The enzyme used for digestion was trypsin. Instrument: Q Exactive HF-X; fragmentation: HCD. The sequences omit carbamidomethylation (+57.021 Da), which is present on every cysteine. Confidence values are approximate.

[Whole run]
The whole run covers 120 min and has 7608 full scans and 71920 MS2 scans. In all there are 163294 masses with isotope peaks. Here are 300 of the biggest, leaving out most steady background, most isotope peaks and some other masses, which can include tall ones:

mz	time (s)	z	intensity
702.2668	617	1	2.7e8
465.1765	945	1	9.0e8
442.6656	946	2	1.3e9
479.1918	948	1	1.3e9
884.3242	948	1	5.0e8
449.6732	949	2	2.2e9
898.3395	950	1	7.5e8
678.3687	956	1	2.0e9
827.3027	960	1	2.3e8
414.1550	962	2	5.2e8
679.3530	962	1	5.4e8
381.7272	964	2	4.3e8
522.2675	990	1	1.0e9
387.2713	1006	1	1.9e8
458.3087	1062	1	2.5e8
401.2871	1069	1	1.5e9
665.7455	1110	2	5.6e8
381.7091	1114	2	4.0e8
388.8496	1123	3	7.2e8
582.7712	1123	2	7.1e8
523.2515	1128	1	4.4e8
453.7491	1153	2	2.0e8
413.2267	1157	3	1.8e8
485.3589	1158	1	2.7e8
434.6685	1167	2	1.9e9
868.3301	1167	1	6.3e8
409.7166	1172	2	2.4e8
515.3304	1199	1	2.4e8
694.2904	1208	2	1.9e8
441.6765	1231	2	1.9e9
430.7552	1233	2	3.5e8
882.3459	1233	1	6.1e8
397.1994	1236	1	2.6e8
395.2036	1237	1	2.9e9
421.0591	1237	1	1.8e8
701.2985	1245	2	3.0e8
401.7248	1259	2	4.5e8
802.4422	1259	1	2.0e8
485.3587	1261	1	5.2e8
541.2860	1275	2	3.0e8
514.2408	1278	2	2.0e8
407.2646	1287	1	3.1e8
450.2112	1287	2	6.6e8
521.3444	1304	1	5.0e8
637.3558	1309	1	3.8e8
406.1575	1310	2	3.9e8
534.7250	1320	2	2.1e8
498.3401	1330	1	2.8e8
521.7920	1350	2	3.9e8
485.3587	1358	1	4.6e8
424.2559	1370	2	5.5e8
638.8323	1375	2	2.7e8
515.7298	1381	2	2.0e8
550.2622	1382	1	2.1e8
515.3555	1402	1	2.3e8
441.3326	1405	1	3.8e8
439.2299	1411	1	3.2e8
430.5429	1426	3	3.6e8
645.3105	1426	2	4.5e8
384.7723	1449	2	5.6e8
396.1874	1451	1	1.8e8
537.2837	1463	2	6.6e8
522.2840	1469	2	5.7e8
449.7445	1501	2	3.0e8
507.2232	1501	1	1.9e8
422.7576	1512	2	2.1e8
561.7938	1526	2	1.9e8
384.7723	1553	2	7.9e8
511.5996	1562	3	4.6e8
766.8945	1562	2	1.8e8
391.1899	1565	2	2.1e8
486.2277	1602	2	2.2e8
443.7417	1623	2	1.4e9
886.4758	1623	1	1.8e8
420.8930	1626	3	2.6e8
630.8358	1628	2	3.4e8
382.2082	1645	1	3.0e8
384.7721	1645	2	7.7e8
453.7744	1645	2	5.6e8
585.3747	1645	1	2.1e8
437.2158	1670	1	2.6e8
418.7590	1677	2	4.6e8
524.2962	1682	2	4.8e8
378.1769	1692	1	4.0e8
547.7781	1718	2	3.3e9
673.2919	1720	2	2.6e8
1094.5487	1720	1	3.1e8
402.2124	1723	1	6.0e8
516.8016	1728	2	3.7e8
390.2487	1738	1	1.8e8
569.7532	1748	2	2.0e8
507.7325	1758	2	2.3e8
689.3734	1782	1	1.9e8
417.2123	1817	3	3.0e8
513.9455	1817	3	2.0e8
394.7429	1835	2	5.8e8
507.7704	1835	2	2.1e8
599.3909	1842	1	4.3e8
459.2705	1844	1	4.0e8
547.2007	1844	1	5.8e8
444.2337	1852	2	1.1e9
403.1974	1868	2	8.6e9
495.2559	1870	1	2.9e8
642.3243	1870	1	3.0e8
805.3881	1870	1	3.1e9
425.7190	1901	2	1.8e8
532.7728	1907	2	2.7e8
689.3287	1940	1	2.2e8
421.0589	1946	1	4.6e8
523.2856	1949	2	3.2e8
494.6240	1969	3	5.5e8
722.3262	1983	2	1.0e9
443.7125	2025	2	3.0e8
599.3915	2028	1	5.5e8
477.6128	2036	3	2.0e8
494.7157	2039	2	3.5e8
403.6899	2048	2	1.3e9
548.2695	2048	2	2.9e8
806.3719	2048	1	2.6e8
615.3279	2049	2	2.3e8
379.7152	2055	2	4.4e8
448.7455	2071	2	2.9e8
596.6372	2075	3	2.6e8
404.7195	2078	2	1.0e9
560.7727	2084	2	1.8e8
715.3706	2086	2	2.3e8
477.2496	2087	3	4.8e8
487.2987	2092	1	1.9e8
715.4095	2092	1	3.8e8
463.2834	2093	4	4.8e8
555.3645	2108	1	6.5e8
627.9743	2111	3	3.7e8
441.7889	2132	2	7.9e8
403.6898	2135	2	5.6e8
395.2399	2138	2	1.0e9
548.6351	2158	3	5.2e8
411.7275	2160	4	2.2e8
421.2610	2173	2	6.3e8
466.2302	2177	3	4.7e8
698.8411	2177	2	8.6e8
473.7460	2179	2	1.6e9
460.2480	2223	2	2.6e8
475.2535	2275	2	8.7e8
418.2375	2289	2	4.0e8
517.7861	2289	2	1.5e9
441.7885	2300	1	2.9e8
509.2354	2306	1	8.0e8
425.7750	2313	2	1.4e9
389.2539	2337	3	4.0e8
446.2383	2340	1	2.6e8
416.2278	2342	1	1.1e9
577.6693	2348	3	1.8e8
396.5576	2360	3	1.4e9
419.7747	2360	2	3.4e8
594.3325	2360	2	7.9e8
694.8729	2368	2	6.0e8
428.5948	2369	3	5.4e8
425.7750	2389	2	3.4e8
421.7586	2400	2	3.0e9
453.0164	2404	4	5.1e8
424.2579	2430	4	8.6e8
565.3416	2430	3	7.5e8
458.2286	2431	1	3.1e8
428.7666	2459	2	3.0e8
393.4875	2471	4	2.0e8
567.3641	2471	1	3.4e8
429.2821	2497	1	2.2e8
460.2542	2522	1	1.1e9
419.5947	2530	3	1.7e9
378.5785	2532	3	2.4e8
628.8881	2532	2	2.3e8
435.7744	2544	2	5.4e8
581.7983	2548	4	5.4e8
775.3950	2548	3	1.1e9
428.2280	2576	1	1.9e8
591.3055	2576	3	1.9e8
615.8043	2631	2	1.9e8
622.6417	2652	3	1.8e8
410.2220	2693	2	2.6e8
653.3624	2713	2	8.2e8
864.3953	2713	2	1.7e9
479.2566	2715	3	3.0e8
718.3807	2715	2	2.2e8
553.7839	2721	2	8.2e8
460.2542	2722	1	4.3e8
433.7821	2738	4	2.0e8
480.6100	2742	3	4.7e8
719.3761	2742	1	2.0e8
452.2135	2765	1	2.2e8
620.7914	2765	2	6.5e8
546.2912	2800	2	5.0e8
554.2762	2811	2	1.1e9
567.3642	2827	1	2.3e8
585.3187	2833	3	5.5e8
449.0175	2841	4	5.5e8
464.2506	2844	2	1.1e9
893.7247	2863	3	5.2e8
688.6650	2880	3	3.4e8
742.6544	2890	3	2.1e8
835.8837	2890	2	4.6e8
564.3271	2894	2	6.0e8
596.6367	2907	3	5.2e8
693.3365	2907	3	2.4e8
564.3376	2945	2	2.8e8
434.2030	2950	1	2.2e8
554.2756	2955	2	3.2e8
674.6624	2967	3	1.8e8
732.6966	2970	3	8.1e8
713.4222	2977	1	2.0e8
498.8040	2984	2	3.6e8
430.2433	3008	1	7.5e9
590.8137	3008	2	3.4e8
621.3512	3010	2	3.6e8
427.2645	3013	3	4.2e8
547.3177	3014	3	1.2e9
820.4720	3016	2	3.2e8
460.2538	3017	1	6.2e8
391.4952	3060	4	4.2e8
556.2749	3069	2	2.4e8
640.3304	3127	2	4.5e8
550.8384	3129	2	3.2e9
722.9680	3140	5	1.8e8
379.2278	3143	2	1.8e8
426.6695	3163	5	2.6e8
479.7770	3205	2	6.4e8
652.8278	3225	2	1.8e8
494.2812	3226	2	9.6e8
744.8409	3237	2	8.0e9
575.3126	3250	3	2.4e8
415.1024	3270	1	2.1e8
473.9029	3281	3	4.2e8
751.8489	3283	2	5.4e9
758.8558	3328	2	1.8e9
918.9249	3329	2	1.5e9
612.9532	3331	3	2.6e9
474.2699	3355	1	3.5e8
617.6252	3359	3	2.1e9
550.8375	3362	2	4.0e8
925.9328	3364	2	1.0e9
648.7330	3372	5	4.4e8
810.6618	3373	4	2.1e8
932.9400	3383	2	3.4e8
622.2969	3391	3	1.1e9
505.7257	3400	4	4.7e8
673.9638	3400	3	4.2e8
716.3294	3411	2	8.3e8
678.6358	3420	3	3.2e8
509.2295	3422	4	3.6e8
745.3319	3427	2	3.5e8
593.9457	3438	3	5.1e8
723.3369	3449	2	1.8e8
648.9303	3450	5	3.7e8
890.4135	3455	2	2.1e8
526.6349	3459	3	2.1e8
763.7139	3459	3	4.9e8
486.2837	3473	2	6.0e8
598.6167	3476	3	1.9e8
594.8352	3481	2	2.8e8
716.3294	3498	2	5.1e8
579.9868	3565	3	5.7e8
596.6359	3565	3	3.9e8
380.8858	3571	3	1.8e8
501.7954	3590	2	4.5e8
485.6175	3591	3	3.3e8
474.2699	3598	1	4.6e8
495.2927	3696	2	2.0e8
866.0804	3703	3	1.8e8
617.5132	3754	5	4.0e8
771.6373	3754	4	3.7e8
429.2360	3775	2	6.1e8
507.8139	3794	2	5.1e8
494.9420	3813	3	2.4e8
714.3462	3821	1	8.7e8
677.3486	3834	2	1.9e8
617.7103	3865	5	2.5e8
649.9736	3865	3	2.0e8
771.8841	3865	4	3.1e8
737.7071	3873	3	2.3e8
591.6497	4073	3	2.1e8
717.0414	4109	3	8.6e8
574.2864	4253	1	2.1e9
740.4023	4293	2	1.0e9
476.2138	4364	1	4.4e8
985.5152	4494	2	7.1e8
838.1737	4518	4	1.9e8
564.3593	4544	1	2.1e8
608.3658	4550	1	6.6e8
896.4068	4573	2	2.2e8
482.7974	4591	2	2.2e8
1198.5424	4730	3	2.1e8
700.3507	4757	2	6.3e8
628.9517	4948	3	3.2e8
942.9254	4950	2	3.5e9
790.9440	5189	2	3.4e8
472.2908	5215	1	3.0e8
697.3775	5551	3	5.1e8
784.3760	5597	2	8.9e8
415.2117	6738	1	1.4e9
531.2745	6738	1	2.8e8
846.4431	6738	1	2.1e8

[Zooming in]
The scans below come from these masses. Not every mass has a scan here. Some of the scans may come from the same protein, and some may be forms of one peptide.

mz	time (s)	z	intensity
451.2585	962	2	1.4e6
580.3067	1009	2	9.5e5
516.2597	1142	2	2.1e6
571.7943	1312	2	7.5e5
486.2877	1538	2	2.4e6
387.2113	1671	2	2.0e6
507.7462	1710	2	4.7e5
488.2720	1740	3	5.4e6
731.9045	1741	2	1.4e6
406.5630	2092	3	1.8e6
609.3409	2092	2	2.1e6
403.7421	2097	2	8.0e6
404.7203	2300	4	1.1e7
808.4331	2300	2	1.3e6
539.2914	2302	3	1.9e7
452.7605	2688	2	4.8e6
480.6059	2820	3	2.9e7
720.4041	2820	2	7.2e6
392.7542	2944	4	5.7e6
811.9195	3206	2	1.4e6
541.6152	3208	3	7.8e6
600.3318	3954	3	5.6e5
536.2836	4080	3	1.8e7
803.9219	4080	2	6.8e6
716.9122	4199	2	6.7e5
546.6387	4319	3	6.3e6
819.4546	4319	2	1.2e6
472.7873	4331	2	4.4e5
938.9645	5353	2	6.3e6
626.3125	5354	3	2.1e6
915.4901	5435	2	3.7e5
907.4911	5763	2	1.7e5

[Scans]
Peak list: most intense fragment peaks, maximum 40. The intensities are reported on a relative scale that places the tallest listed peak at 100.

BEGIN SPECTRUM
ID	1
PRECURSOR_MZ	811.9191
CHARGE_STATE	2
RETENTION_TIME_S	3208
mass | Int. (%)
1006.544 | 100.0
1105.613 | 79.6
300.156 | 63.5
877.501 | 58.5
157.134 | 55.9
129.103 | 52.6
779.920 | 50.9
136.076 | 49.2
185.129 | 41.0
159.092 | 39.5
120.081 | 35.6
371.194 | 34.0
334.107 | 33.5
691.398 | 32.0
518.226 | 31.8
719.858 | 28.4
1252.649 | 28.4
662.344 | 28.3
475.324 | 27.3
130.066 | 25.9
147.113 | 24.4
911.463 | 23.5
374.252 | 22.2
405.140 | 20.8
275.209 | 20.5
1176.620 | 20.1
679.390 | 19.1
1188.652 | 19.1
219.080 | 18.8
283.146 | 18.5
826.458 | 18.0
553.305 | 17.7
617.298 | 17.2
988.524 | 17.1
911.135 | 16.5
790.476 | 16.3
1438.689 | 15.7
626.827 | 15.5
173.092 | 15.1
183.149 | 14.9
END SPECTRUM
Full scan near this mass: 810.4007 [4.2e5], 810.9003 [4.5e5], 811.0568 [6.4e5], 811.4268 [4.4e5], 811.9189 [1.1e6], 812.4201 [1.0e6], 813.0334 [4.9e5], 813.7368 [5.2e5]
Peak assignments: 129.103 [y1-H2O] | 147.113 [y1] | 157.134 [a2] | 185.129 [b2] | 219.080 [internal AM[+15.9949]] | 275.209 [y2] | 300.156 [b3] | 334.107 [internal DAM[+15.9949]] | 371.194 [b4] | 475.324 [y4] | 518.226 [b5] | 553.305 [y10²⁺] | 617.298 [b6] | 626.827 [y11²⁺] | 662.344 [y12²⁺] | 691.398 [y6] | 719.858 [y13²⁺] | 779.920 [prec-CH4SO²⁺] | 790.476 [y7] | 877.501 [y8] | 988.524 [y9-H2O] | 1006.544 [y9] | 1105.613 [y10] | 1188.652 [y11-CH4SO] | 1252.649 [y11]
Sequence: ALDAM[+15.9949]VESVTDSLKK
Confidence: high
Lower-ranked matches: none found

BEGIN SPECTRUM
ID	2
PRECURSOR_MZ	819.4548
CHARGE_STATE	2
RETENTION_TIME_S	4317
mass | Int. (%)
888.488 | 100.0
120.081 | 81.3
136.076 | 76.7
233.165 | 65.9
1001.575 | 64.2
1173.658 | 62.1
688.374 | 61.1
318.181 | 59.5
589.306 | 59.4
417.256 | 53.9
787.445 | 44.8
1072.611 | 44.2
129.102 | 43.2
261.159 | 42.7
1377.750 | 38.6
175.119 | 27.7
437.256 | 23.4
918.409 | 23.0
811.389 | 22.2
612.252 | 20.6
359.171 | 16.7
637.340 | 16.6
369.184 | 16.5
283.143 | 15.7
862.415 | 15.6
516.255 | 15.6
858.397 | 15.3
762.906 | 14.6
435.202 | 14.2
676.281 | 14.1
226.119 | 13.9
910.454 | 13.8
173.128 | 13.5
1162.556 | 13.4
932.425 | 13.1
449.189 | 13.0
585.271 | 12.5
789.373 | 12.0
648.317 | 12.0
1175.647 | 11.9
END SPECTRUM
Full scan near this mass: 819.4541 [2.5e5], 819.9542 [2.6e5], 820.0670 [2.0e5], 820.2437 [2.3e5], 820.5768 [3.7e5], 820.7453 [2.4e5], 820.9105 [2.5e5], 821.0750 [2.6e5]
Peak assignments: 120.081 [F immonium] | 175.119 [y1] | 233.165 [a2] | 261.159 [b2] | 318.181 [b3] | 417.256 [y4] | 589.306 [y6] | 637.340 [b6] | 688.374 [y7] | 762.906 [y15²⁺] | 787.445 [y8] | 888.488 [y9] | 1001.575 [y10] | 1072.611 [y11] | 1173.658 [y12] | 1377.750 [y14]
Sequence: IFGFTALTVVGDGKGR
Confidence: high
Lower-ranked matches: none found

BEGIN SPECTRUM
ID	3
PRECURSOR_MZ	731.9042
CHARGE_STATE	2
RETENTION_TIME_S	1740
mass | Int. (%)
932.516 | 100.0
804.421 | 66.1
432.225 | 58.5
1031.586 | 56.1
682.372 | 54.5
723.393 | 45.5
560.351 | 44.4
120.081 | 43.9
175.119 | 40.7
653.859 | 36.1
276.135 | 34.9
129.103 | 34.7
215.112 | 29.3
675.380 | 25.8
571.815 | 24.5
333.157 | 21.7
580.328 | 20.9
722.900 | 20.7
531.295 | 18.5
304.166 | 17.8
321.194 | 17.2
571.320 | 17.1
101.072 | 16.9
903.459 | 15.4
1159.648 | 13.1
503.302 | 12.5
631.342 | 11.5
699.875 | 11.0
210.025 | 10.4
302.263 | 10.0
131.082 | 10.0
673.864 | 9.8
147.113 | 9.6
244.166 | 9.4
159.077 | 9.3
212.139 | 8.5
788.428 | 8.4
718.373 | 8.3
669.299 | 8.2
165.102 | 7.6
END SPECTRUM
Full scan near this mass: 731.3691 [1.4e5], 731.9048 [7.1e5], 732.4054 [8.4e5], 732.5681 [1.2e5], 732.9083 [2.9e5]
Peak assignments: 101.072 [Q immonium] | 120.081 [F immonium] | 129.103 [a2] | 131.082 [internal GT-CO] | 159.077 [internal GT] | 175.119 [y1] | 276.135 [internal FQ] | 304.166 [b3] | 321.194 [b6-H2O²⁺] | 333.157 [internal GFQ] | 432.225 [b4] | 503.302 [a5] | 531.295 [b5] | 560.351 [y5] | 571.320 [y10-H2O²⁺] | 571.815 [y10-NH3²⁺] | 580.328 [y10²⁺] | 653.859 [y11²⁺] | 673.864 [y12-NH3²⁺] | 675.380 [y6] | 682.372 [y12²⁺] | 722.900 [prec-H2O²⁺] | 723.393 [prec-NH3²⁺] | 788.428 [b7] | 804.421 [y7] | 903.459 [b8] | 932.516 [y8] | 1031.586 [y9] | 1159.648 [y10]
Sequence: VGFQVKEDGTKVR
Confidence: high
Lower-ranked matches: none found

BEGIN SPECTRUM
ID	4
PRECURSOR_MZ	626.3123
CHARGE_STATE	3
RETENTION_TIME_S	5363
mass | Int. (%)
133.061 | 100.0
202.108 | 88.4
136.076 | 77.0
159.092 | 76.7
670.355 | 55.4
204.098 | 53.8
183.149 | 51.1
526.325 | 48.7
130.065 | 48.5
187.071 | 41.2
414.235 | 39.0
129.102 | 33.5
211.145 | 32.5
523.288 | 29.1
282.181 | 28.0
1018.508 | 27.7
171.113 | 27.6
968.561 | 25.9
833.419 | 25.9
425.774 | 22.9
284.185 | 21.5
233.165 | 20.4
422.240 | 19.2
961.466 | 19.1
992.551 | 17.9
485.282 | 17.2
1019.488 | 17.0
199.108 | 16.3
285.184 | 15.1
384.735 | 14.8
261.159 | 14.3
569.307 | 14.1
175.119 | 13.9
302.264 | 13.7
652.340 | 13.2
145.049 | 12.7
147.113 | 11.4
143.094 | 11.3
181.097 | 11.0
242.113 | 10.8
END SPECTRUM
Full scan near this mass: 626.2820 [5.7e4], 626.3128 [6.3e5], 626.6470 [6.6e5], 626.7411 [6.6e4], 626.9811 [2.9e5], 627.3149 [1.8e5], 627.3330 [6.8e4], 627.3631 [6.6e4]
Peak assignments: 133.061 [y1] | 136.076 [Y immonium] | 159.092 [W immonium] | 171.113 [a2] | 181.097 [b2-H2O] | 183.149 [internal PI-CO] | 187.071 [y2-NH3] | 199.108 [b2] | 204.098 [y2] | 211.145 [internal PI] | 282.181 [internal PIA] | 414.235 [y4] | 422.240 [internal PPAGV] | 523.288 [b6] | 569.307 [internal PPAGVF] | 652.340 [b7-H2O] | 670.355 [b7] | 833.419 [b8] | 1018.508 [b10]
Sequence: TPPAGVFYQGWSATPIAN
Confidence: high
Lower-ranked matches: none found

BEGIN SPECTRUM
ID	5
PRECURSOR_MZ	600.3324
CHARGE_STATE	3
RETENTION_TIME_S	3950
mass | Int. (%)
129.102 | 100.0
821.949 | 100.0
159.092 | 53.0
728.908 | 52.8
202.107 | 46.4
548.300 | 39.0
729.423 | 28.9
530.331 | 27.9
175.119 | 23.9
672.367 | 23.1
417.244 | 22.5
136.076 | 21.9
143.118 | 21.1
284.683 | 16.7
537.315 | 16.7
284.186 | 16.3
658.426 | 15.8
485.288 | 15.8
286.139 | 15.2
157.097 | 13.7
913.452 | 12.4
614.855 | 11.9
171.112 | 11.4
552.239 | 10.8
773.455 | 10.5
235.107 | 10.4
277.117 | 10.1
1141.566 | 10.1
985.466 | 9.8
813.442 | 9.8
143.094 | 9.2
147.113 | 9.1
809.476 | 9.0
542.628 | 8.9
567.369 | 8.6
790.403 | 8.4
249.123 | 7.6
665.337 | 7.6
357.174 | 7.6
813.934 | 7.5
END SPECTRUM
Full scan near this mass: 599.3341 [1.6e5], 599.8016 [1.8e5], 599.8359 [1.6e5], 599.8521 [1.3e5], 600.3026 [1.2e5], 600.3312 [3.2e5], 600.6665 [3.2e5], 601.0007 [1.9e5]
Peak assignments: 129.102 [a2] | 157.097 [b2] | 159.092 [W immonium] | 417.244 [y3] | 530.331 [y4] | 548.300 [y13³⁺] | 614.855 [y10²⁺] | 658.426 [y5] | 672.367 [y11²⁺] | 728.908 [y12²⁺] | 773.455 [y6] | 813.442 [y13-NH3²⁺] | 821.949 [y13²⁺] | 913.452 [b8] | 1141.566 [b10]
Sequence: GVWLDRGELDKILDR[+14.0157]
Confidence: low
Lower-ranked matches: GVWLDRGELDK[+14.0157]ILDR - very low; GVWLDRGELDKILD[+14.0157]R - very low

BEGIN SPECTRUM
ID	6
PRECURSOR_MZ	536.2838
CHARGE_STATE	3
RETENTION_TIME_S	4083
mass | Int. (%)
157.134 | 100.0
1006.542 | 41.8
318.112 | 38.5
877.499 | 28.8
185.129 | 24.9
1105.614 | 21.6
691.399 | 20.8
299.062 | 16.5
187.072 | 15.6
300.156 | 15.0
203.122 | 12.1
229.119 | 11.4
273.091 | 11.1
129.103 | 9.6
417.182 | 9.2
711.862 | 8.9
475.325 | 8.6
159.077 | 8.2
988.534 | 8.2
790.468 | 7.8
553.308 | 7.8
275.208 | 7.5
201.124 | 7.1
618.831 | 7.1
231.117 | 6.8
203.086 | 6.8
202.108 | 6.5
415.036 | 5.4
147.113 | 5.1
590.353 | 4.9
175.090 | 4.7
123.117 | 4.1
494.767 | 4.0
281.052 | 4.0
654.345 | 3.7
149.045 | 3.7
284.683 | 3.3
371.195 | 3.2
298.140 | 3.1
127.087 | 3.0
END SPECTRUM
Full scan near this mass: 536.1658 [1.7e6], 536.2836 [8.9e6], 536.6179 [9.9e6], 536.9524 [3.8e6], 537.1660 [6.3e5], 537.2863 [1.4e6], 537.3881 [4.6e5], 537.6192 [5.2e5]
Compared with scan 1, the neutral mass is about 15.99 Da lighter. Shared peaks include scan 1's y2, y4, y6, y7, y8, y9, y10 and y10²⁺. Moved by the same mass, divided by the ion's charge: scan 1's y11²⁺ to 618.831, y12²⁺ to 654.345, y13²⁺ to 711.862.
Peak assignments: 129.103 [y1-H2O] | 147.113 [y1] | 157.134 [a2] | 159.077 [internal DA-CO] | 175.090 [internal AM-CO] | 185.129 [b2] | 187.072 [internal DA] | 201.124 [internal VT] | 203.086 [internal AM] | 203.122 [internal MV-CO] | 229.119 [internal LD] | 231.117 [internal MV] | 275.208 [y2] | 300.156 [b3] | 318.112 [internal DAM] | 371.195 [b4] | 417.182 [internal DAMV] | 475.325 [y4] | 494.767 [y9-H2O²⁺] | 553.308 [y10²⁺] | 590.353 [y5] | 618.831 [y11²⁺] | 654.345 [y12²⁺] | 691.399 [y6] | 711.862 [y13²⁺] | 790.468 [y7] | 877.499 [y8] | 988.534 [y9-H2O] | 1006.542 [y9] | 1105.614 [y10]
Sequence: ALDAMVESVTDSLKK
Confidence: high
Lower-ranked matches: none found

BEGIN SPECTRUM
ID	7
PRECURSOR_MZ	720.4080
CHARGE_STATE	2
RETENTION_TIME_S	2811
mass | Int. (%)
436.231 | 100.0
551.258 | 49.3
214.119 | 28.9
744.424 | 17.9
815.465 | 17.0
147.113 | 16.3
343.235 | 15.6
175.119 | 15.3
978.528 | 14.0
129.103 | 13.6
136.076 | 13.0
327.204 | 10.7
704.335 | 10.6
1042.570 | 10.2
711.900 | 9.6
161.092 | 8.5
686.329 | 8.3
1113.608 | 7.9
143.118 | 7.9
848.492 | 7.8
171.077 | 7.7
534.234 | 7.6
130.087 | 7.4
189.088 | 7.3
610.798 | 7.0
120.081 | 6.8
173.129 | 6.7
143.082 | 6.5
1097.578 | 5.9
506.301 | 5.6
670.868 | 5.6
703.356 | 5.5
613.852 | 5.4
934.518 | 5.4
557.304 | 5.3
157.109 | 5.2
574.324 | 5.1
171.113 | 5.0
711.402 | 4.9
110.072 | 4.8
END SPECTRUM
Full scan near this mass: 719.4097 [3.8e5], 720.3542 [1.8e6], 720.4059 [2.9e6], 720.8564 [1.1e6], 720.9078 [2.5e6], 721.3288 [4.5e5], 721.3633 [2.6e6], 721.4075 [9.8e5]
Peak assignments: 110.072 [H immonium] | 129.103 [y1-H2O] | 130.087 [y1-NH3] | 136.076 [Y immonium] | 147.113 [y1] | 214.119 [b2] | 327.204 [b3] | 343.235 [y3] | 506.301 [y4] | 557.304 [y10²⁺] | 613.852 [y11²⁺] | 670.868 [y12²⁺] | 711.402 [prec-H2O²⁺] | 711.900 [prec-NH3²⁺] | 848.492 [y7] | 934.518 [b9] | 1042.570 [y9] | 1097.578 [b10] | 1113.608 [y10]
Sequence: VNLAGHTLQYPVK
Confidence: fairly high
Lower-ranked matches: none found

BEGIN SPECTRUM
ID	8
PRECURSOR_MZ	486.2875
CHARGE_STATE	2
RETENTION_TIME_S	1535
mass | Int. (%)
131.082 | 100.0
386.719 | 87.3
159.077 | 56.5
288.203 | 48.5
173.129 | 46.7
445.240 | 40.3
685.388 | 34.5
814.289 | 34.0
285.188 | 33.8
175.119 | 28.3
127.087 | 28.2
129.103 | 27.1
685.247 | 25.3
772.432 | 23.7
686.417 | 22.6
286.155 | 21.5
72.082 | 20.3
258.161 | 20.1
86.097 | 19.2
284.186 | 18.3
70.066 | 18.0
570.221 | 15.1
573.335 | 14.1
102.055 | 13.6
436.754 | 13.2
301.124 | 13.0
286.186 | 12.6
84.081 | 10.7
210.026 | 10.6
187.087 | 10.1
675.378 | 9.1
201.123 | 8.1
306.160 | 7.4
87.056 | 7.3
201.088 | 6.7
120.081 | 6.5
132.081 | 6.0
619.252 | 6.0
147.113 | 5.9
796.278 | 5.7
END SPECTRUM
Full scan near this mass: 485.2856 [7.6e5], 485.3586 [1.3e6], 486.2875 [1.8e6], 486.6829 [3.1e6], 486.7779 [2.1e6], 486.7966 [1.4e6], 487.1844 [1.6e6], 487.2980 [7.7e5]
Peak assignments: 70.066 [P immonium] | 72.082 [V immonium] | 84.081 [K-NH3 immonium] | 86.097 [L/I immonium] | 129.103 [y1-H2O] | 147.113 [y1] | 258.161 [a2] | 286.155 [b2] | 436.754 [y8²⁺] | 445.240 [y5] | 573.335 [y6] | 686.417 [y7]
Sequence: VWIKPGSGK
Confidence: high
Lower-ranked matches: none found

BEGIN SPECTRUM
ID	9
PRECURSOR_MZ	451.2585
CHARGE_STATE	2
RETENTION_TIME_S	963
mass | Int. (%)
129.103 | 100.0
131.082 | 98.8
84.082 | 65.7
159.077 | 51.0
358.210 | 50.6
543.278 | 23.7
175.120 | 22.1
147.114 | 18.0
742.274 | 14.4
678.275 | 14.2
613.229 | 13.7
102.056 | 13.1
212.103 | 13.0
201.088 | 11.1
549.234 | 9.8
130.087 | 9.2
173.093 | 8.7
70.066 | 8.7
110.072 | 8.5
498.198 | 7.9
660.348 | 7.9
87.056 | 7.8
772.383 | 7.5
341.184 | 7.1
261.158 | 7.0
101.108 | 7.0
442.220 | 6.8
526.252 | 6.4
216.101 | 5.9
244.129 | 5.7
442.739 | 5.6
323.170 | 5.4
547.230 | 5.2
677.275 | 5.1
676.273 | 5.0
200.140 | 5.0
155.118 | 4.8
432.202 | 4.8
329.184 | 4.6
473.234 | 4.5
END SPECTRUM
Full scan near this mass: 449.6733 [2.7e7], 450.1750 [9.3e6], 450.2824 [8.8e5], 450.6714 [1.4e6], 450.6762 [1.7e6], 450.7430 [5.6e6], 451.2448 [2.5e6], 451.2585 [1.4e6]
Peak assignments: 84.082 [K-NH3 immonium] | 101.108 [a1] | 102.056 [E immonium] | 175.120 [y1] | 200.140 [b2] | 329.184 [b3] | 442.739 [prec-NH3²⁺] | 526.252 [b5-NH3] | 543.278 [b5]
Sequence: KAEDVLAR
Confidence: low
Lower-ranked matches: none found

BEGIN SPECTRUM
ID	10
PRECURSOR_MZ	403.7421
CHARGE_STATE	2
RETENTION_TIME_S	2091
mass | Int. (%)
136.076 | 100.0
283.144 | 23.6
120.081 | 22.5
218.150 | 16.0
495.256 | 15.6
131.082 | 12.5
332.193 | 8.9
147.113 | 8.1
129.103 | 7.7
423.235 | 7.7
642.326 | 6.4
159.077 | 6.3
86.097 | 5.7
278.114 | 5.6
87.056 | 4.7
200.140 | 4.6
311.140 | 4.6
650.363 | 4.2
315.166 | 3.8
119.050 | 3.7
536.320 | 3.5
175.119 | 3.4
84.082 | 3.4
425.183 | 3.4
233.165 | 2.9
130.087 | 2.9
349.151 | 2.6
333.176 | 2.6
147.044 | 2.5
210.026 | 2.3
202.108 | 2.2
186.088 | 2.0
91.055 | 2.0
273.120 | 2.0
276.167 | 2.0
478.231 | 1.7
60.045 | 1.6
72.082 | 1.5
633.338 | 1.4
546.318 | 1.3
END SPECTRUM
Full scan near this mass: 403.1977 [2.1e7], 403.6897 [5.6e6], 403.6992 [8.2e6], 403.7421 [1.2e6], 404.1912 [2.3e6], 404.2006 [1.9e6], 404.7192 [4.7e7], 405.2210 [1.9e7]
Peak assignments: 60.045 [S immonium] | 72.082 [V immonium] | 84.082 [K-NH3 immonium] | 86.097 [L/I immonium] | 87.056 [N immonium] | 120.081 [F immonium] | 129.103 [y1-H2O] | 130.087 [y1-NH3] | 147.113 [y1] | 233.165 [a2] | 546.318 [b5]
Sequence: LFVVSNK
Confidence: very low
Lower-ranked matches: none found
Likely also present: SANIFTR [z=2] - 159.077 [b2] | 175.119 [y1] | 273.120 [b3] | 276.167 [y2] | 423.235 [y3] | 536.320 [y4] | 650.363 [y5]

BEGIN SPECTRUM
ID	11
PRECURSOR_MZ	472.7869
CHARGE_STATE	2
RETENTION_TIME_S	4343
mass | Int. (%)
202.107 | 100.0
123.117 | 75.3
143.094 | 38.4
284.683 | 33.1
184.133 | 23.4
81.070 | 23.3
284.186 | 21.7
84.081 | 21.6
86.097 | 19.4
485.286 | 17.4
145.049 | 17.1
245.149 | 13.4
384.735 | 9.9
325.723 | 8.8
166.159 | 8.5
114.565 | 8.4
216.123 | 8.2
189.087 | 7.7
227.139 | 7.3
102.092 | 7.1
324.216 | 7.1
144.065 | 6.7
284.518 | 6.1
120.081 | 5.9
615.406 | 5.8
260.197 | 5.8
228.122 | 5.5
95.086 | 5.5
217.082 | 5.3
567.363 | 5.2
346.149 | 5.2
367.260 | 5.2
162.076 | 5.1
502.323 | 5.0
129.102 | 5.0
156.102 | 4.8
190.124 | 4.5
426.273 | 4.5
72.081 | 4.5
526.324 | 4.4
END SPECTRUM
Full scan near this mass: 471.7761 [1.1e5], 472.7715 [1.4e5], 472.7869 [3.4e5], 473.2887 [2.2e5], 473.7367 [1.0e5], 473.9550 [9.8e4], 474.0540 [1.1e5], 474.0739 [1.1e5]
Peak assignments: 84.081 [K-NH3 immonium] | 86.097 [L/I immonium] | 129.102 [y1-H2O] | 189.087 [a2] | 217.082 [b2] | 260.197 [y2] | 502.323 [y4] | 615.406 [y5]
Sequence: DTLLLELK
Confidence: fairly high
Lower-ranked matches: none found

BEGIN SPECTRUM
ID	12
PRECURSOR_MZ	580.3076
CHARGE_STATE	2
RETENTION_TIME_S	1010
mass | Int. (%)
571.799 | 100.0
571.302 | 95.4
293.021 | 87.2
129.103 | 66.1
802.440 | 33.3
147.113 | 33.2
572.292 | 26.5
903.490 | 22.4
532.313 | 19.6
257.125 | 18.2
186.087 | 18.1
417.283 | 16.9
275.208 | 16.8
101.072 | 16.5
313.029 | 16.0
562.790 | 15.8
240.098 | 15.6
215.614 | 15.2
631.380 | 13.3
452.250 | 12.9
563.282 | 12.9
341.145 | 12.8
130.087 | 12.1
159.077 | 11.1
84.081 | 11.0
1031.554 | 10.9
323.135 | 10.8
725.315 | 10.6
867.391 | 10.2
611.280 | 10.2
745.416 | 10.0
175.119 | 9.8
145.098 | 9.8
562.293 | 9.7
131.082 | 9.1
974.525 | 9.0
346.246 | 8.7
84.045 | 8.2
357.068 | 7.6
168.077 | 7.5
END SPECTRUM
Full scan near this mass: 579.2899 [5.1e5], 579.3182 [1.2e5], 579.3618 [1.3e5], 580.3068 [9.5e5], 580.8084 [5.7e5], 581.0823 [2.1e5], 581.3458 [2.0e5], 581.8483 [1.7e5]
Peak assignments: 84.045 [Q-NH3 immonium] | 84.081 [K-NH3 immonium] | 101.072 [a1] | 129.103 [y1-H2O] | 130.087 [y1-NH3] | 131.082 [internal TG-CO] | 147.113 [y1] | 159.077 [internal TG] | 168.077 [b2-H2O] | 186.087 [b2] | 240.098 [b3-NH3] | 257.125 [b3] | 275.208 [y2] | 341.145 [b4-NH3] | 346.246 [y3] | 417.283 [y4] | 452.250 [y9²⁺] | 532.313 [y5] | 571.302 [prec-H2O²⁺] | 571.799 [prec-NH3²⁺] | 611.280 [b7-NH3] | 631.380 [y6] | 725.315 [b8-H2O] | 745.416 [y7] | 802.440 [y8] | 867.391 [b10-H2O] | 903.490 [y9] | 974.525 [y10] | 1031.554 [y11]
Sequence: QGATGNVDAAKK
Confidence: high
Lower-ranked matches: none found

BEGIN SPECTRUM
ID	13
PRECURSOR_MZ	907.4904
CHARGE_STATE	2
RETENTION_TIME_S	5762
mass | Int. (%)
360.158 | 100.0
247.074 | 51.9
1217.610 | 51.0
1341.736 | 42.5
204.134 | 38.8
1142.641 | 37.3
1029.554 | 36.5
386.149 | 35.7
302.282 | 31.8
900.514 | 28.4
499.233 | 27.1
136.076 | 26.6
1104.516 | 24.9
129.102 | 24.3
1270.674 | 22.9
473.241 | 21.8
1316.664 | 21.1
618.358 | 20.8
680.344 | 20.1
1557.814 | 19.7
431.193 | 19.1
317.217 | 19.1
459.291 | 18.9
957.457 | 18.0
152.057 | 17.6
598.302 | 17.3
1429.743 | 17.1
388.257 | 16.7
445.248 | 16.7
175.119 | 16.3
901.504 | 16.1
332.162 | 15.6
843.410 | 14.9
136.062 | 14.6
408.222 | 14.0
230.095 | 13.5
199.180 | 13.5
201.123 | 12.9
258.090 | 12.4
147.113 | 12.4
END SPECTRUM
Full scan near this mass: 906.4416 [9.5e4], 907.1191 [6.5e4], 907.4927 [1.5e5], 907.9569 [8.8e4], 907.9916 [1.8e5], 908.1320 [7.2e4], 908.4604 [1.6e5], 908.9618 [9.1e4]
Peak assignments: 129.102 [y1-H2O] | 147.113 [y1] | 204.134 [y2] | 247.074 [b2] | 317.217 [y3] | 332.162 [a3] | 360.158 [b3] | 388.257 [y4] | 445.248 [a4] | 459.291 [y5] | 473.241 [b4] | 900.514 [y9] | 1029.554 [y10] | 1142.641 [y11] | 1341.736 [y13]
Sequence: MDLIAQIEAEQIAALGK
Confidence: high
Lower-ranked matches: none found

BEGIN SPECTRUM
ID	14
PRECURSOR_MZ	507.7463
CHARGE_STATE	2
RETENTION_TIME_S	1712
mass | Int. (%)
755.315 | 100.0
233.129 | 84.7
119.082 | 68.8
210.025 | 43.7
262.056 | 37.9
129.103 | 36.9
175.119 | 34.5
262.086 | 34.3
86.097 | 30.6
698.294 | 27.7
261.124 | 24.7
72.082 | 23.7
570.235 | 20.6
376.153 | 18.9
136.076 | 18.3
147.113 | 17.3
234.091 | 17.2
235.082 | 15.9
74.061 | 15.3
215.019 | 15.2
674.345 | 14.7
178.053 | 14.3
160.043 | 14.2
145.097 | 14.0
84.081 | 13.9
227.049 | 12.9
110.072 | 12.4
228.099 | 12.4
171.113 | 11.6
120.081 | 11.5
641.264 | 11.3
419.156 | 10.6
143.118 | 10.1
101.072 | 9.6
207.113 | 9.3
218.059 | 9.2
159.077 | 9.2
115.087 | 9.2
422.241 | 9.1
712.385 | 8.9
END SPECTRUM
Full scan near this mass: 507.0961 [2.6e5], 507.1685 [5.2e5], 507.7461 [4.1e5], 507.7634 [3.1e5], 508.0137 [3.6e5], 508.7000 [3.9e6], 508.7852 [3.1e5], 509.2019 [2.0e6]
Peak assignments: 72.082 [V immonium] | 74.061 [T immonium] | 84.081 [K-NH3 immonium] | 101.072 [Q immonium] | 129.103 [y1-H2O] | 147.113 [y1] | 674.345 [y7]
Sequence: [-17.0265]-QGATGNVDAAK
Confidence: low
Lower-ranked matches: none found

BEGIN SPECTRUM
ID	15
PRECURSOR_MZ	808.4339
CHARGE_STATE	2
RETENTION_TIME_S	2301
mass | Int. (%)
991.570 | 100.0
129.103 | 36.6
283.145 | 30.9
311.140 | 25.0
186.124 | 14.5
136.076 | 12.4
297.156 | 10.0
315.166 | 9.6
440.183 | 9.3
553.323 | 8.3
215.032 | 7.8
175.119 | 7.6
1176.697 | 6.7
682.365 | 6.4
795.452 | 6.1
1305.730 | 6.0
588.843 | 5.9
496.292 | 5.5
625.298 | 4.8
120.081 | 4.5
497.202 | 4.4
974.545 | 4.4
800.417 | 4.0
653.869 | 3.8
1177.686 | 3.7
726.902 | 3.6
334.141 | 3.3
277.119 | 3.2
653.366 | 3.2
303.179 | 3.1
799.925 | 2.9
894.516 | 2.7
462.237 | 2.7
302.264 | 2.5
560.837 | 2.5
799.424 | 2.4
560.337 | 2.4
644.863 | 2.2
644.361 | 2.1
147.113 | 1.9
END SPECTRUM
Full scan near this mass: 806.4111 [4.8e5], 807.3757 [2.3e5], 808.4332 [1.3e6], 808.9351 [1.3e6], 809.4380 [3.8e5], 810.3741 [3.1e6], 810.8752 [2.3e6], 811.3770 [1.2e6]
Peak assignments: 120.081 [F immonium] | 136.076 [Y immonium] | 175.119 [y1] | 186.124 [internal GK] | 277.119 [internal FE] | 283.145 [a2] | 297.156 [internal EGK-H2O] | 303.179 [y2] | 311.140 [b2] | 315.166 [internal EGK] | 334.141 [internal FEG] | 440.183 [b3] | 462.237 [internal FEGK] | 496.292 [y8²⁺] | 497.202 [b4] | 553.323 [y4] | 560.337 [y9²⁺] | 560.837 [y9²⁺+i] | 588.843 [y10²⁺] | 625.298 [b5] | 644.361 [y11-H2O²⁺] | 644.863 [y11-NH3²⁺] | 653.366 [y11²⁺] | 653.869 [y11²⁺+i] | 682.365 [y5] | 726.902 [y12²⁺] | 795.452 [y6] | 799.424 [prec-H2O²⁺] | 799.925 [prec-NH3²⁺] | 894.516 [y7] | 974.545 [y8-NH3] | 991.570 [y8] | 1176.697 [y10] | 1305.730 [y11]
Sequence: YFEGKPVIEHIQR
Confidence: high
Lower-ranked matches: none found

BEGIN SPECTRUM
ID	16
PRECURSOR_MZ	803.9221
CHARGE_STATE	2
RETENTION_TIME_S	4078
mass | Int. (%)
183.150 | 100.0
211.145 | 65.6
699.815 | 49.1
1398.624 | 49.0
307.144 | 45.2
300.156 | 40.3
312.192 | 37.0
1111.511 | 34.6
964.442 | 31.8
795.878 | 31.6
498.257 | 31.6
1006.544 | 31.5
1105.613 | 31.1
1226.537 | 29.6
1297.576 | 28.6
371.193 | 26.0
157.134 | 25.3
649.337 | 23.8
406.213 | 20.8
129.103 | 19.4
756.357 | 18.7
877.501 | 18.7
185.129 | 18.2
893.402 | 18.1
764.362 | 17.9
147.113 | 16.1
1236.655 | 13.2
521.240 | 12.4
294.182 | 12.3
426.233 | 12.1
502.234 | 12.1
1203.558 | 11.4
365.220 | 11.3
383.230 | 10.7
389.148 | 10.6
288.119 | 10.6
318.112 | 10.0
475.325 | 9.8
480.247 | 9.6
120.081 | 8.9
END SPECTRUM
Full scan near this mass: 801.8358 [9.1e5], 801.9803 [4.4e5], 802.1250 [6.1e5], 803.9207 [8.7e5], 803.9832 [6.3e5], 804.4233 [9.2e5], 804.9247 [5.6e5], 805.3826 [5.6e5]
Same neutral mass as scan 6, in a different charge state and at about the same time. The peaks in common include that scan's b2, b3, b4, y1, y4, y8, y9 and y10.
Peak assignments: 129.103 [y1-H2O] | 147.113 [y1] | 157.134 [a2] | 185.129 [b2] | 300.156 [b3] | 318.112 [internal DAM] | 371.193 [b4] | 475.325 [y4] | 502.234 [b5] | 877.501 [y8] | 1006.544 [y9] | 1105.613 [y10] | 1236.655 [y11]
Sequence: ALDAMVESVTDSLKK
Confidence: high
Lower-ranked matches: none found

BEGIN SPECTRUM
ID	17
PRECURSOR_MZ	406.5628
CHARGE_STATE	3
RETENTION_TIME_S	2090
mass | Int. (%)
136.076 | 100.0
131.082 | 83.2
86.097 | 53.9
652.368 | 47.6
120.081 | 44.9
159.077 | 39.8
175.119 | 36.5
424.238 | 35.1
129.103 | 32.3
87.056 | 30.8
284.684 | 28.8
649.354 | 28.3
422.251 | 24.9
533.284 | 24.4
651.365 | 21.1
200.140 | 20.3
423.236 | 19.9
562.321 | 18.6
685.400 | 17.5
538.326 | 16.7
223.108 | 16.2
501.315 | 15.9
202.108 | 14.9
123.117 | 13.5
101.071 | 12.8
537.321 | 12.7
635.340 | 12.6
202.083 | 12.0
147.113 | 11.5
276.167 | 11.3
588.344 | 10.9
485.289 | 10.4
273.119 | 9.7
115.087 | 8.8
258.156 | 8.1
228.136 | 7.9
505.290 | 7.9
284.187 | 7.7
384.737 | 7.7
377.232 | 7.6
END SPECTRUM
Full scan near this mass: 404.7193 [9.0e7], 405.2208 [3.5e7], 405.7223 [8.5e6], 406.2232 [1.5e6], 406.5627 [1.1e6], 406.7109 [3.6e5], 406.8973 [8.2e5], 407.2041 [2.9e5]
Peak assignments: 86.097 [L/I immonium] | 87.056 [N immonium] | 101.071 [Q immonium] | 120.081 [F immonium] | 175.119 [y1] | 258.156 [b2] | 377.232 [a3] | 501.315 [y4] | 505.290 [a4] | 533.284 [b4] | 588.344 [y5] | 685.400 [y6]
Sequence: RTFQPSNLVR
Confidence: high
Lower-ranked matches: none found

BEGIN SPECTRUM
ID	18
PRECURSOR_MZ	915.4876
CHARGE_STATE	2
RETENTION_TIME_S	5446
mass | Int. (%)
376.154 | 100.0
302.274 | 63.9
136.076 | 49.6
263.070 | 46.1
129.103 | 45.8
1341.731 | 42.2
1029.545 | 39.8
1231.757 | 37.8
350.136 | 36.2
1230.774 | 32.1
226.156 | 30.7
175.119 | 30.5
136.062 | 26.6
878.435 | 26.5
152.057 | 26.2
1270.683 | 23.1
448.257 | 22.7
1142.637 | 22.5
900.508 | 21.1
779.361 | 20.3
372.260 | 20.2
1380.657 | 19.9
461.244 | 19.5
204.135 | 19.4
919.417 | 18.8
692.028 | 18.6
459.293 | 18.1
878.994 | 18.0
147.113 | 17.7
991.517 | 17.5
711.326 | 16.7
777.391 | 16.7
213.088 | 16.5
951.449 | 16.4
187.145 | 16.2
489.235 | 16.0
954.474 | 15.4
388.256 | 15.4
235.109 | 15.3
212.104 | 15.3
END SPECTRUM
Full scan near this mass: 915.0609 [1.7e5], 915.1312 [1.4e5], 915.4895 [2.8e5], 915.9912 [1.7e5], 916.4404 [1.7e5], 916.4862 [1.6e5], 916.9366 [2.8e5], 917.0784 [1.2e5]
Relative to scan 13, the neutral mass is about 15.99 Da heavier. Shared peaks include that scan's y1, y2, y4, y5, y9, y10, y11 and y13. Moved by the same mass: scan 13's b2 to 263.070, b3 to 376.154, b4 to 489.235.
Peak assignments: 129.103 [y1-H2O] | 147.113 [y1] | 204.135 [y2] | 263.070 [b2] | 376.154 [b3] | 388.256 [y4] | 459.293 [y5] | 461.244 [a4] | 489.235 [b4] | 900.508 [y9] | 1029.545 [y10] | 1142.637 [y11] | 1270.683 [y12] | 1341.731 [y13]
Sequence: M[+15.9949]DLIAQIEAEQIAALGK
Confidence: high
Lower-ranked matches: none found

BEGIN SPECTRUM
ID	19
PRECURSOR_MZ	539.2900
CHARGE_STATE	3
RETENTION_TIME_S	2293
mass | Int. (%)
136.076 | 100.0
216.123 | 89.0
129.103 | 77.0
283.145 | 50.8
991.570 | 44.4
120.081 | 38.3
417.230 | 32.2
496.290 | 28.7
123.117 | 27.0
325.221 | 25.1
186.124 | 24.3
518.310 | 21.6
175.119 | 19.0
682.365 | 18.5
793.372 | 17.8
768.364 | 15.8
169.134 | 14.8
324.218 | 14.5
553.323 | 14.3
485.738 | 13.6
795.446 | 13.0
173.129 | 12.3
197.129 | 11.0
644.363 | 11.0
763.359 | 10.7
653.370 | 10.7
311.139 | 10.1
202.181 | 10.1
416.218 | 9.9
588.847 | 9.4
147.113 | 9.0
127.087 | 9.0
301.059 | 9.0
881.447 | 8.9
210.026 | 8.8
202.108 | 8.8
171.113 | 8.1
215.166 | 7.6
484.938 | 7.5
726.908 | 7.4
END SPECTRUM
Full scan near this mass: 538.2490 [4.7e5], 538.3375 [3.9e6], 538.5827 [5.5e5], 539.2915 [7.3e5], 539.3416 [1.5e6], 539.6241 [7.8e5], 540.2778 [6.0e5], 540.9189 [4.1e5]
Same neutral mass as scan 15, in a different charge state and at about the same time. The peaks in common include that scan's y4, y5, y6, y8, y8²⁺, y10²⁺, y11²⁺ and y12²⁺.
Peak assignments: 120.081 [F immonium] | 136.076 [Y immonium] | 169.134 [internal PV-CO] | 175.119 [y1] | 186.124 [internal GK] | 197.129 [internal PV] | 283.145 [a2] | 311.139 [b2] | 484.938 [y12³⁺] | 496.290 [y8²⁺] | 553.323 [y4] | 588.847 [y10²⁺] | 644.363 [y11-H2O²⁺] | 653.370 [y11²⁺] | 682.365 [y5] | 726.908 [y12²⁺] | 795.446 [y6] | 991.570 [y8]
Sequence: YFEGKPVIEHIQR
Confidence: high
Lower-ranked matches: none found

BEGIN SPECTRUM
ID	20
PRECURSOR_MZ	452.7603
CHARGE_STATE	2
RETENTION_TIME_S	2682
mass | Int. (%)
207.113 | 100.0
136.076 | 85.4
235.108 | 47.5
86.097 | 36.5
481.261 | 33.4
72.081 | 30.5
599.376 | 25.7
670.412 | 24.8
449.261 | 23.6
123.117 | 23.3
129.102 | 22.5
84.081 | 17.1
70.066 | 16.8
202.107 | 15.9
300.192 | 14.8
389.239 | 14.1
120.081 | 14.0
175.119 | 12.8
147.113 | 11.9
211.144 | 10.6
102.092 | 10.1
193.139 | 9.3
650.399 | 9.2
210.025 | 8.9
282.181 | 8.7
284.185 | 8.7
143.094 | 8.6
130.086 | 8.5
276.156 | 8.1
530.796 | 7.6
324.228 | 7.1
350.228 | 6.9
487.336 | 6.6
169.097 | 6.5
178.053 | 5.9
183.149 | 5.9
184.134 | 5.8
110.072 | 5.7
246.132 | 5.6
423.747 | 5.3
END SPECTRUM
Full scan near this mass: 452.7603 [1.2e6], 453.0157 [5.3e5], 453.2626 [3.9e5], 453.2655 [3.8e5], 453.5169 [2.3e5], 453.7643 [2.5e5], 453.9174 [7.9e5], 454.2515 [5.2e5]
Peak assignments: 70.066 [P immonium] | 84.081 [K-NH3 immonium] | 86.097 [L/I immonium] | 129.102 [y1-H2O] | 130.086 [y1-NH3] | 136.076 [Y immonium] | 147.113 [y1] | 169.097 [internal AP] | 183.149 [internal PL-CO] | 207.113 [a2] | 211.144 [internal PL] | 235.108 [b2] | 276.156 [y2] | 282.181 [internal APL] | 300.192 [y5²⁺] | 324.228 [internal PLL] | 389.239 [y3] | 599.376 [y5] | 670.412 [y6]
Sequence: AYAPLLEK
Confidence: high
Lower-ranked matches: none found

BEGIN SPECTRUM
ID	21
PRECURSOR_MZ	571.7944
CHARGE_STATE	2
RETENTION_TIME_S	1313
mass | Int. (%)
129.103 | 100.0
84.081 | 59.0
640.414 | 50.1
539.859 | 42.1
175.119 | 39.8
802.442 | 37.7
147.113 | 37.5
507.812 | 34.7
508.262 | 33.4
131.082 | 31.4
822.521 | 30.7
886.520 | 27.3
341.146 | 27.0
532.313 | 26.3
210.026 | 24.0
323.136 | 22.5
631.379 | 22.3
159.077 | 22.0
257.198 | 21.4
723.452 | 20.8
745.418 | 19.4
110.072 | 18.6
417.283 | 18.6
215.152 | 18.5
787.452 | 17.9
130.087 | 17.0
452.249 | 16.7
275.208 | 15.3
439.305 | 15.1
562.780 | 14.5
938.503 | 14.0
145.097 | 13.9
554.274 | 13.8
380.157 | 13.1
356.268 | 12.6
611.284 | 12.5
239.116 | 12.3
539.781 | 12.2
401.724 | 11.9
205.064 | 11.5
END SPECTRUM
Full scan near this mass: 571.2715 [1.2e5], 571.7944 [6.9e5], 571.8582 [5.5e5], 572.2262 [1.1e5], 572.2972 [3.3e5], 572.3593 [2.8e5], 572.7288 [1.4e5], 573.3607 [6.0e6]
Relative to scan 12, this peptide measures about 17.03 Da lighter. Recurring here: that scan's y1, y2, y4, y5, y6, y7, y8 and y9²⁺.
Peak assignments: 84.081 [K-NH3 immonium] | 129.103 [y1-H2O] | 130.087 [y1-NH3] | 147.113 [y1] | 257.198 [y2-H2O] | 275.208 [y2] | 323.136 [b4-H2O] | 341.146 [b4] | 380.157 [b5-H2O] | 401.724 [y8²⁺] | 417.283 [y4] | 452.249 [y9²⁺] | 532.313 [y5] | 611.284 [b7] | 631.379 [y6] | 745.418 [y7] | 802.442 [y8]
Sequence: [-17.0265]-QGATGNVDAAKK
Confidence: high
Lower-ranked matches: none found

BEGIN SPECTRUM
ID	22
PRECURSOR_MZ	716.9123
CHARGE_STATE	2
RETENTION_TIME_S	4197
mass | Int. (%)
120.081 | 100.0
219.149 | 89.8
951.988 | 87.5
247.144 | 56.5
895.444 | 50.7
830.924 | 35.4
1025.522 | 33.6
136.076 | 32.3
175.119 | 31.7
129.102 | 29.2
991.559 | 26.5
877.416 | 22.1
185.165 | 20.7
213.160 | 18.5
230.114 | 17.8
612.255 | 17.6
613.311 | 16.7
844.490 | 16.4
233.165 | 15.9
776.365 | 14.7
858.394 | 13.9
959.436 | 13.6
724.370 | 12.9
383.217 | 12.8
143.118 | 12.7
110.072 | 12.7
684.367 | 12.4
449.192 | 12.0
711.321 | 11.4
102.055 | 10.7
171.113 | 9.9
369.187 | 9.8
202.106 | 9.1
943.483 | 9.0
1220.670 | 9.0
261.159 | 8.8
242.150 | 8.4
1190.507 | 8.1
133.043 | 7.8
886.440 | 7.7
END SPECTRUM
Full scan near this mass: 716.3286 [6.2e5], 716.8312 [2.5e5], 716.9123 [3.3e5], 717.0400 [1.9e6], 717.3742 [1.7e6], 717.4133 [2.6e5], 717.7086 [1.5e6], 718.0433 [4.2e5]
Peak assignments: 102.055 [E immonium] | 120.081 [F immonium] | 175.119 [y1] | 185.165 [a2] | 213.160 [b2] | 242.150 [internal AGL] | 844.490 [y8] | 991.559 [y9] | 1220.670 [y11]
Sequence: VLTQFESAGLVIR
Confidence: fairly high
Lower-ranked matches: none found

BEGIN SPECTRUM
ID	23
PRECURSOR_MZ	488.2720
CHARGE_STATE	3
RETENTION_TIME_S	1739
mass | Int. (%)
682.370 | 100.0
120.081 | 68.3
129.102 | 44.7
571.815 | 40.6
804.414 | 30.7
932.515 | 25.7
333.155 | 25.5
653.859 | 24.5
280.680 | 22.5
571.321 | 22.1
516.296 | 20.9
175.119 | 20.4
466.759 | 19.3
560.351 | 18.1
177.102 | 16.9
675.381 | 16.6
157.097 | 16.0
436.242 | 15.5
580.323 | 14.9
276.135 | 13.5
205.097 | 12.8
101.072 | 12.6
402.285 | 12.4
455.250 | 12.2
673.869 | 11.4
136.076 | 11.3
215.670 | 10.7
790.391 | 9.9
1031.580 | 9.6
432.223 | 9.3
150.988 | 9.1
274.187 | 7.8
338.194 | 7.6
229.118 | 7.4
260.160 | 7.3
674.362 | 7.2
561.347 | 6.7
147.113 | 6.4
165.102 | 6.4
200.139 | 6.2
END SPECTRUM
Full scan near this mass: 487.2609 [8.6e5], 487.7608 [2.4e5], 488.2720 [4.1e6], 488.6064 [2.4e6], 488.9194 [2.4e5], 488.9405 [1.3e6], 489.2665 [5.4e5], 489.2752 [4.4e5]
The same neutral mass as scan 3, in a different charge state and at about the same time. Recurring here: that scan's y5, y6, y7, y8, y9, y10²⁺, y11²⁺ and y12²⁺.
Peak assignments: 101.072 [Q immonium] | 120.081 [F immonium] | 129.102 [a2] | 157.097 [b2] | 175.119 [y1] | 177.102 [internal GF-CO] | 205.097 [internal GF] | 274.187 [y2] | 276.135 [internal FQ] | 280.680 [y5²⁺] | 333.155 [internal GFQ] | 338.194 [y6²⁺] | 402.285 [y3] | 432.223 [b4] | 436.242 [y11³⁺] | 455.250 [y12³⁺] | 466.759 [y8²⁺] | 516.296 [y9²⁺] | 560.351 [y5] | 571.321 [y10-H2O²⁺] | 571.815 [y10-NH3²⁺] | 580.323 [y10²⁺] | 653.859 [y11²⁺] | 675.381 [y6] | 682.370 [y12²⁺] | 804.414 [y7] | 932.515 [y8] | 1031.580 [y9]
Sequence: VGFQVKEDGTKVR
Confidence: high
Lower-ranked matches: none found

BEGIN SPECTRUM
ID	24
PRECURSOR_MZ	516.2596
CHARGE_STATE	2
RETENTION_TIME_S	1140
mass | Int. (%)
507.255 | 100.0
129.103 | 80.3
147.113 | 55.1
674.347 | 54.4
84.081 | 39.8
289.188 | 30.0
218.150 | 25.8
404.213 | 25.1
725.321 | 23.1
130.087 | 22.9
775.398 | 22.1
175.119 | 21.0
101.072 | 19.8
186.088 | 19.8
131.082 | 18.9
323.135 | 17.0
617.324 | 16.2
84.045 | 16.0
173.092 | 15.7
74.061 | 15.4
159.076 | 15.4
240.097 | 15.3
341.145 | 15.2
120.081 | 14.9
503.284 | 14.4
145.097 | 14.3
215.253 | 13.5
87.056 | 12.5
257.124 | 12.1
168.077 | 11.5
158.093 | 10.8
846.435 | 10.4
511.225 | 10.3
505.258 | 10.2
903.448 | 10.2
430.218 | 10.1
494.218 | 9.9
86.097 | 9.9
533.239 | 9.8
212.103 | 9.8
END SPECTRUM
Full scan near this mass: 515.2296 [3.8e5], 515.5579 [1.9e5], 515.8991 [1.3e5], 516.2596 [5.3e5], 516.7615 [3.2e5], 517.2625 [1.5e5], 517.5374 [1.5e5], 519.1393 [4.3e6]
Compared with scan 12, this peptide measures about 128.10 Da lighter. The peaks in common include scan 12's b2, b3 and y1. Moved by the same mass: scan 12's y3 to 218.150 (y2 here), y4 to 289.188 (y3 here), y5 to 404.213 (y4 here), y6 to 503.284 (y5 here), y7 to 617.324 (y6 here).
Peak assignments: 74.061 [T immonium] | 84.045 [Q-NH3 immonium] | 84.081 [K-NH3 immonium] | 87.056 [N immonium] | 101.072 [a1] | 129.103 [y1-H2O] | 130.087 [y1-NH3] | 131.082 [internal TG-CO] | 145.097 [internal AT-CO] | 147.113 [y1] | 158.093 [a2] | 159.076 [internal TG] | 168.077 [b2-H2O] | 173.092 [internal AT] | 186.088 [b2] | 218.150 [y2] | 240.097 [b3-NH3] | 257.124 [b3] | 289.188 [y3] | 341.145 [b4-NH3] | 404.213 [y4] | 503.284 [y5] | 507.255 [prec-H2O²⁺] | 511.225 [b6-H2O] | 617.324 [y6] | 674.347 [y7] | 725.321 [b8-H2O] | 775.398 [y8] | 846.435 [y9] | 903.448 [y10]
Sequence: QGATGNVDAAK
Confidence: high
Lower-ranked matches: none found

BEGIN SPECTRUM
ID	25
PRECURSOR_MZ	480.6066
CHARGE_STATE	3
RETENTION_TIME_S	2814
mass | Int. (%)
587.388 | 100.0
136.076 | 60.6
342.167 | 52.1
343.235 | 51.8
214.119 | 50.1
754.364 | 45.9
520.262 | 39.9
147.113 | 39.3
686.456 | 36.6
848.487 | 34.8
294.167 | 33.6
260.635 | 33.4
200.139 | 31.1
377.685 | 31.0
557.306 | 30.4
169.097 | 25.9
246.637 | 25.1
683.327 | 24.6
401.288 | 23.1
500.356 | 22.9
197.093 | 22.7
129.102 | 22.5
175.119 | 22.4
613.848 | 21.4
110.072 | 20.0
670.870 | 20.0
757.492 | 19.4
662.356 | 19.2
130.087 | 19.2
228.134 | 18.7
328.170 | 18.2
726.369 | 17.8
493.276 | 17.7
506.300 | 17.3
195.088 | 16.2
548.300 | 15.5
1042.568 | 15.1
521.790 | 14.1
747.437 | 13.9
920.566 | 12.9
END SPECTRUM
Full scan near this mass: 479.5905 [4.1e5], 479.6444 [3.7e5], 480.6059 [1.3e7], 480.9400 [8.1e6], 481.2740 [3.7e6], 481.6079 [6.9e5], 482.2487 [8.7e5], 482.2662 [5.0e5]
The same neutral mass as scan 7, at another charge and at about the same time. Recurring here: that scan's y1, y3, y4, y7, y9, y10²⁺, y11²⁺ and y12²⁺.
Peak assignments: 110.072 [H immonium] | 129.102 [y1-H2O] | 130.087 [y1-NH3] | 136.076 [Y immonium] | 147.113 [y1] | 195.088 [internal GH] | 197.093 [b2-NH3] | 200.139 [internal NL-CO] | 214.119 [b2] | 228.134 [internal NL] | 343.235 [y3] | 493.276 [y8²⁺] | 506.300 [y4] | 521.790 [y9²⁺] | 548.300 [y10-H2O²⁺] | 557.306 [y10²⁺] | 613.848 [y11²⁺] | 662.356 [y12-NH3²⁺] | 670.870 [y12²⁺] | 747.437 [y6] | 848.487 [y7] | 1042.568 [y9]
Sequence: VNLAGHTLQYPVK
Confidence: high
Lower-ranked matches: none found
Likely also present: RHPEYAVSVLLR [z=3] - 175.119 [y1] | 294.167 [b2] | 401.288 [y3] | 500.356 [y4] | 520.262 [b4] | 587.388 [y5] | 683.327 [b5] | 686.456 [y6] | 754.364 [b6] | 757.492 [y7]

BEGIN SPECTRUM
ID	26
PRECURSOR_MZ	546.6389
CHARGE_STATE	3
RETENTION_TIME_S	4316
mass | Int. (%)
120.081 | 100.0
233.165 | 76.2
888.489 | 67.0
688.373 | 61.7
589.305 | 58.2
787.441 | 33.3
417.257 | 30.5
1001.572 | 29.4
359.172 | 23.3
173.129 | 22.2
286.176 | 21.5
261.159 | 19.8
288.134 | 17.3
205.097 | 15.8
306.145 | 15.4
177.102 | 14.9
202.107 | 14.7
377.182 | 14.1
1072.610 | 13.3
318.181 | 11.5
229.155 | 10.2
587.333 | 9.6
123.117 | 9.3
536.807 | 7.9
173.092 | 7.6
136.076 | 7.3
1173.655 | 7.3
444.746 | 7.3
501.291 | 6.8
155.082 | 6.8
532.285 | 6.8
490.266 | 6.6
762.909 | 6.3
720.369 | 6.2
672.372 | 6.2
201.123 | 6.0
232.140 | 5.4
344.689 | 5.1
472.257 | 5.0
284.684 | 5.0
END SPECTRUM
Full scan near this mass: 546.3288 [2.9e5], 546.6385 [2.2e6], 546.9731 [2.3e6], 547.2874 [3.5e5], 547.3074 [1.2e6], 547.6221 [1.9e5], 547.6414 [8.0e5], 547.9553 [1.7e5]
The same neutral mass as scan 2, in a different charge state and at about the same time. Shared peaks include scan 2's y6, y7, y8, y9, y10, y11, y12 and y15²⁺.
Peak assignments: 120.081 [F immonium] | 155.082 [internal TA-H2O] | 173.092 [internal TA] | 173.129 [internal TV-CO] | 177.102 [internal FG-CO] | 201.123 [internal TV] | 205.097 [internal FG] | 232.140 [y2] | 233.165 [a2] | 261.159 [b2] | 286.176 [internal TAL] | 288.134 [internal GFT-H2O] | 306.145 [internal GFT] | 318.181 [b3] | 344.689 [y7²⁺] | 377.182 [internal GFTA] | 417.257 [y4] | 444.746 [y9²⁺] | 501.291 [y10²⁺] | 532.285 [y5] | 536.807 [y11²⁺] | 587.333 [y12²⁺] | 589.305 [y6] | 688.373 [y7] | 762.909 [y15²⁺] | 787.441 [y8] | 888.489 [y9] | 1001.572 [y10] | 1072.610 [y11] | 1173.655 [y12]
Sequence: IFGFTALTVVGDGKGR
Confidence: high
Lower-ranked matches: none found

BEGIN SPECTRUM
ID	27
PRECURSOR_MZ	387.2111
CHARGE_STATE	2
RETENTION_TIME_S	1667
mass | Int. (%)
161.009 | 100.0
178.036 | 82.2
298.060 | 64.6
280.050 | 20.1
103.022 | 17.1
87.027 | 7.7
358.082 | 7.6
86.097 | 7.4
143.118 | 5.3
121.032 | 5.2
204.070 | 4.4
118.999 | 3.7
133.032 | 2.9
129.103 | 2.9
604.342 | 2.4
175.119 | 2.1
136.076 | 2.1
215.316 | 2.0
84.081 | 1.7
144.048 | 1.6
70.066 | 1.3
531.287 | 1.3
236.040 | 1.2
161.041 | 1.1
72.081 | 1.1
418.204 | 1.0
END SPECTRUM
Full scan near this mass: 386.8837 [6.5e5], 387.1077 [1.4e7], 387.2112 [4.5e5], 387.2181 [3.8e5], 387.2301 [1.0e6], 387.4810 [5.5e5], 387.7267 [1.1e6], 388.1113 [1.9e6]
Peak assignments: 86.097 [L/I immonium] | 175.119 [y1] | 418.204 [y4] | 531.287 [y5]
Sequence: ELLDGAR
Confidence: medium
Lower-ranked matches: none found

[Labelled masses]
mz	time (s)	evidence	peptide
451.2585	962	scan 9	KAEDVLAR (uncertain)
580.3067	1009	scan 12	QGATGNVDAAKK
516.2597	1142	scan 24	QGATGNVDAAK
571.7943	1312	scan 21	[-17.0265]-QGATGNVDAAKK
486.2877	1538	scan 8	VWIKPGSGK
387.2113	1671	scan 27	ELLDGAR (uncertain)
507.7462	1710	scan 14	[-17.0265]-QGATGNVDAAK (uncertain)
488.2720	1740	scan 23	VGFQVKEDGTKVR
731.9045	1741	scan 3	VGFQVKEDGTKVR
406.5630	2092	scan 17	RTFQPSNLVR
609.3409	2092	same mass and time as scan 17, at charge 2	RTFQPSNLVR
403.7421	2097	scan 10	LFVVSNK (only a guess)
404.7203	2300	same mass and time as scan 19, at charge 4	YFEGKPVIEHIQR
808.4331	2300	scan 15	YFEGKPVIEHIQR
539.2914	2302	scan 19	YFEGKPVIEHIQR
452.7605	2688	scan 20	AYAPLLEK
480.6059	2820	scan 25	VNLAGHTLQYPVK
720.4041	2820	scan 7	VNLAGHTLQYPVK
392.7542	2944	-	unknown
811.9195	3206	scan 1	ALDAM[+15.9949]VESVTDSLKK
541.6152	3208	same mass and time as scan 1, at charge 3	ALDAM[+15.9949]VESVTDSLKK
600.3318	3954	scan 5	GVWLDRGELDKILDR[+14.0157] (site uncertain)
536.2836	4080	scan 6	ALDAMVESVTDSLKK
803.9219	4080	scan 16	ALDAMVESVTDSLKK
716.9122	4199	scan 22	VLTQFESAGLVIR
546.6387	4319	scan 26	IFGFTALTVVGDGKGR
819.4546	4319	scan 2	IFGFTALTVVGDGKGR
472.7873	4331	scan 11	DTLLLELK
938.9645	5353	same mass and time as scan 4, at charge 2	TPPAGVFYQGWSATPIAN
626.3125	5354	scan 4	TPPAGVFYQGWSATPIAN
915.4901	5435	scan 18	M[+15.9949]DLIAQIEAEQIAALGK
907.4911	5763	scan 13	MDLIAQIEAEQIAALGK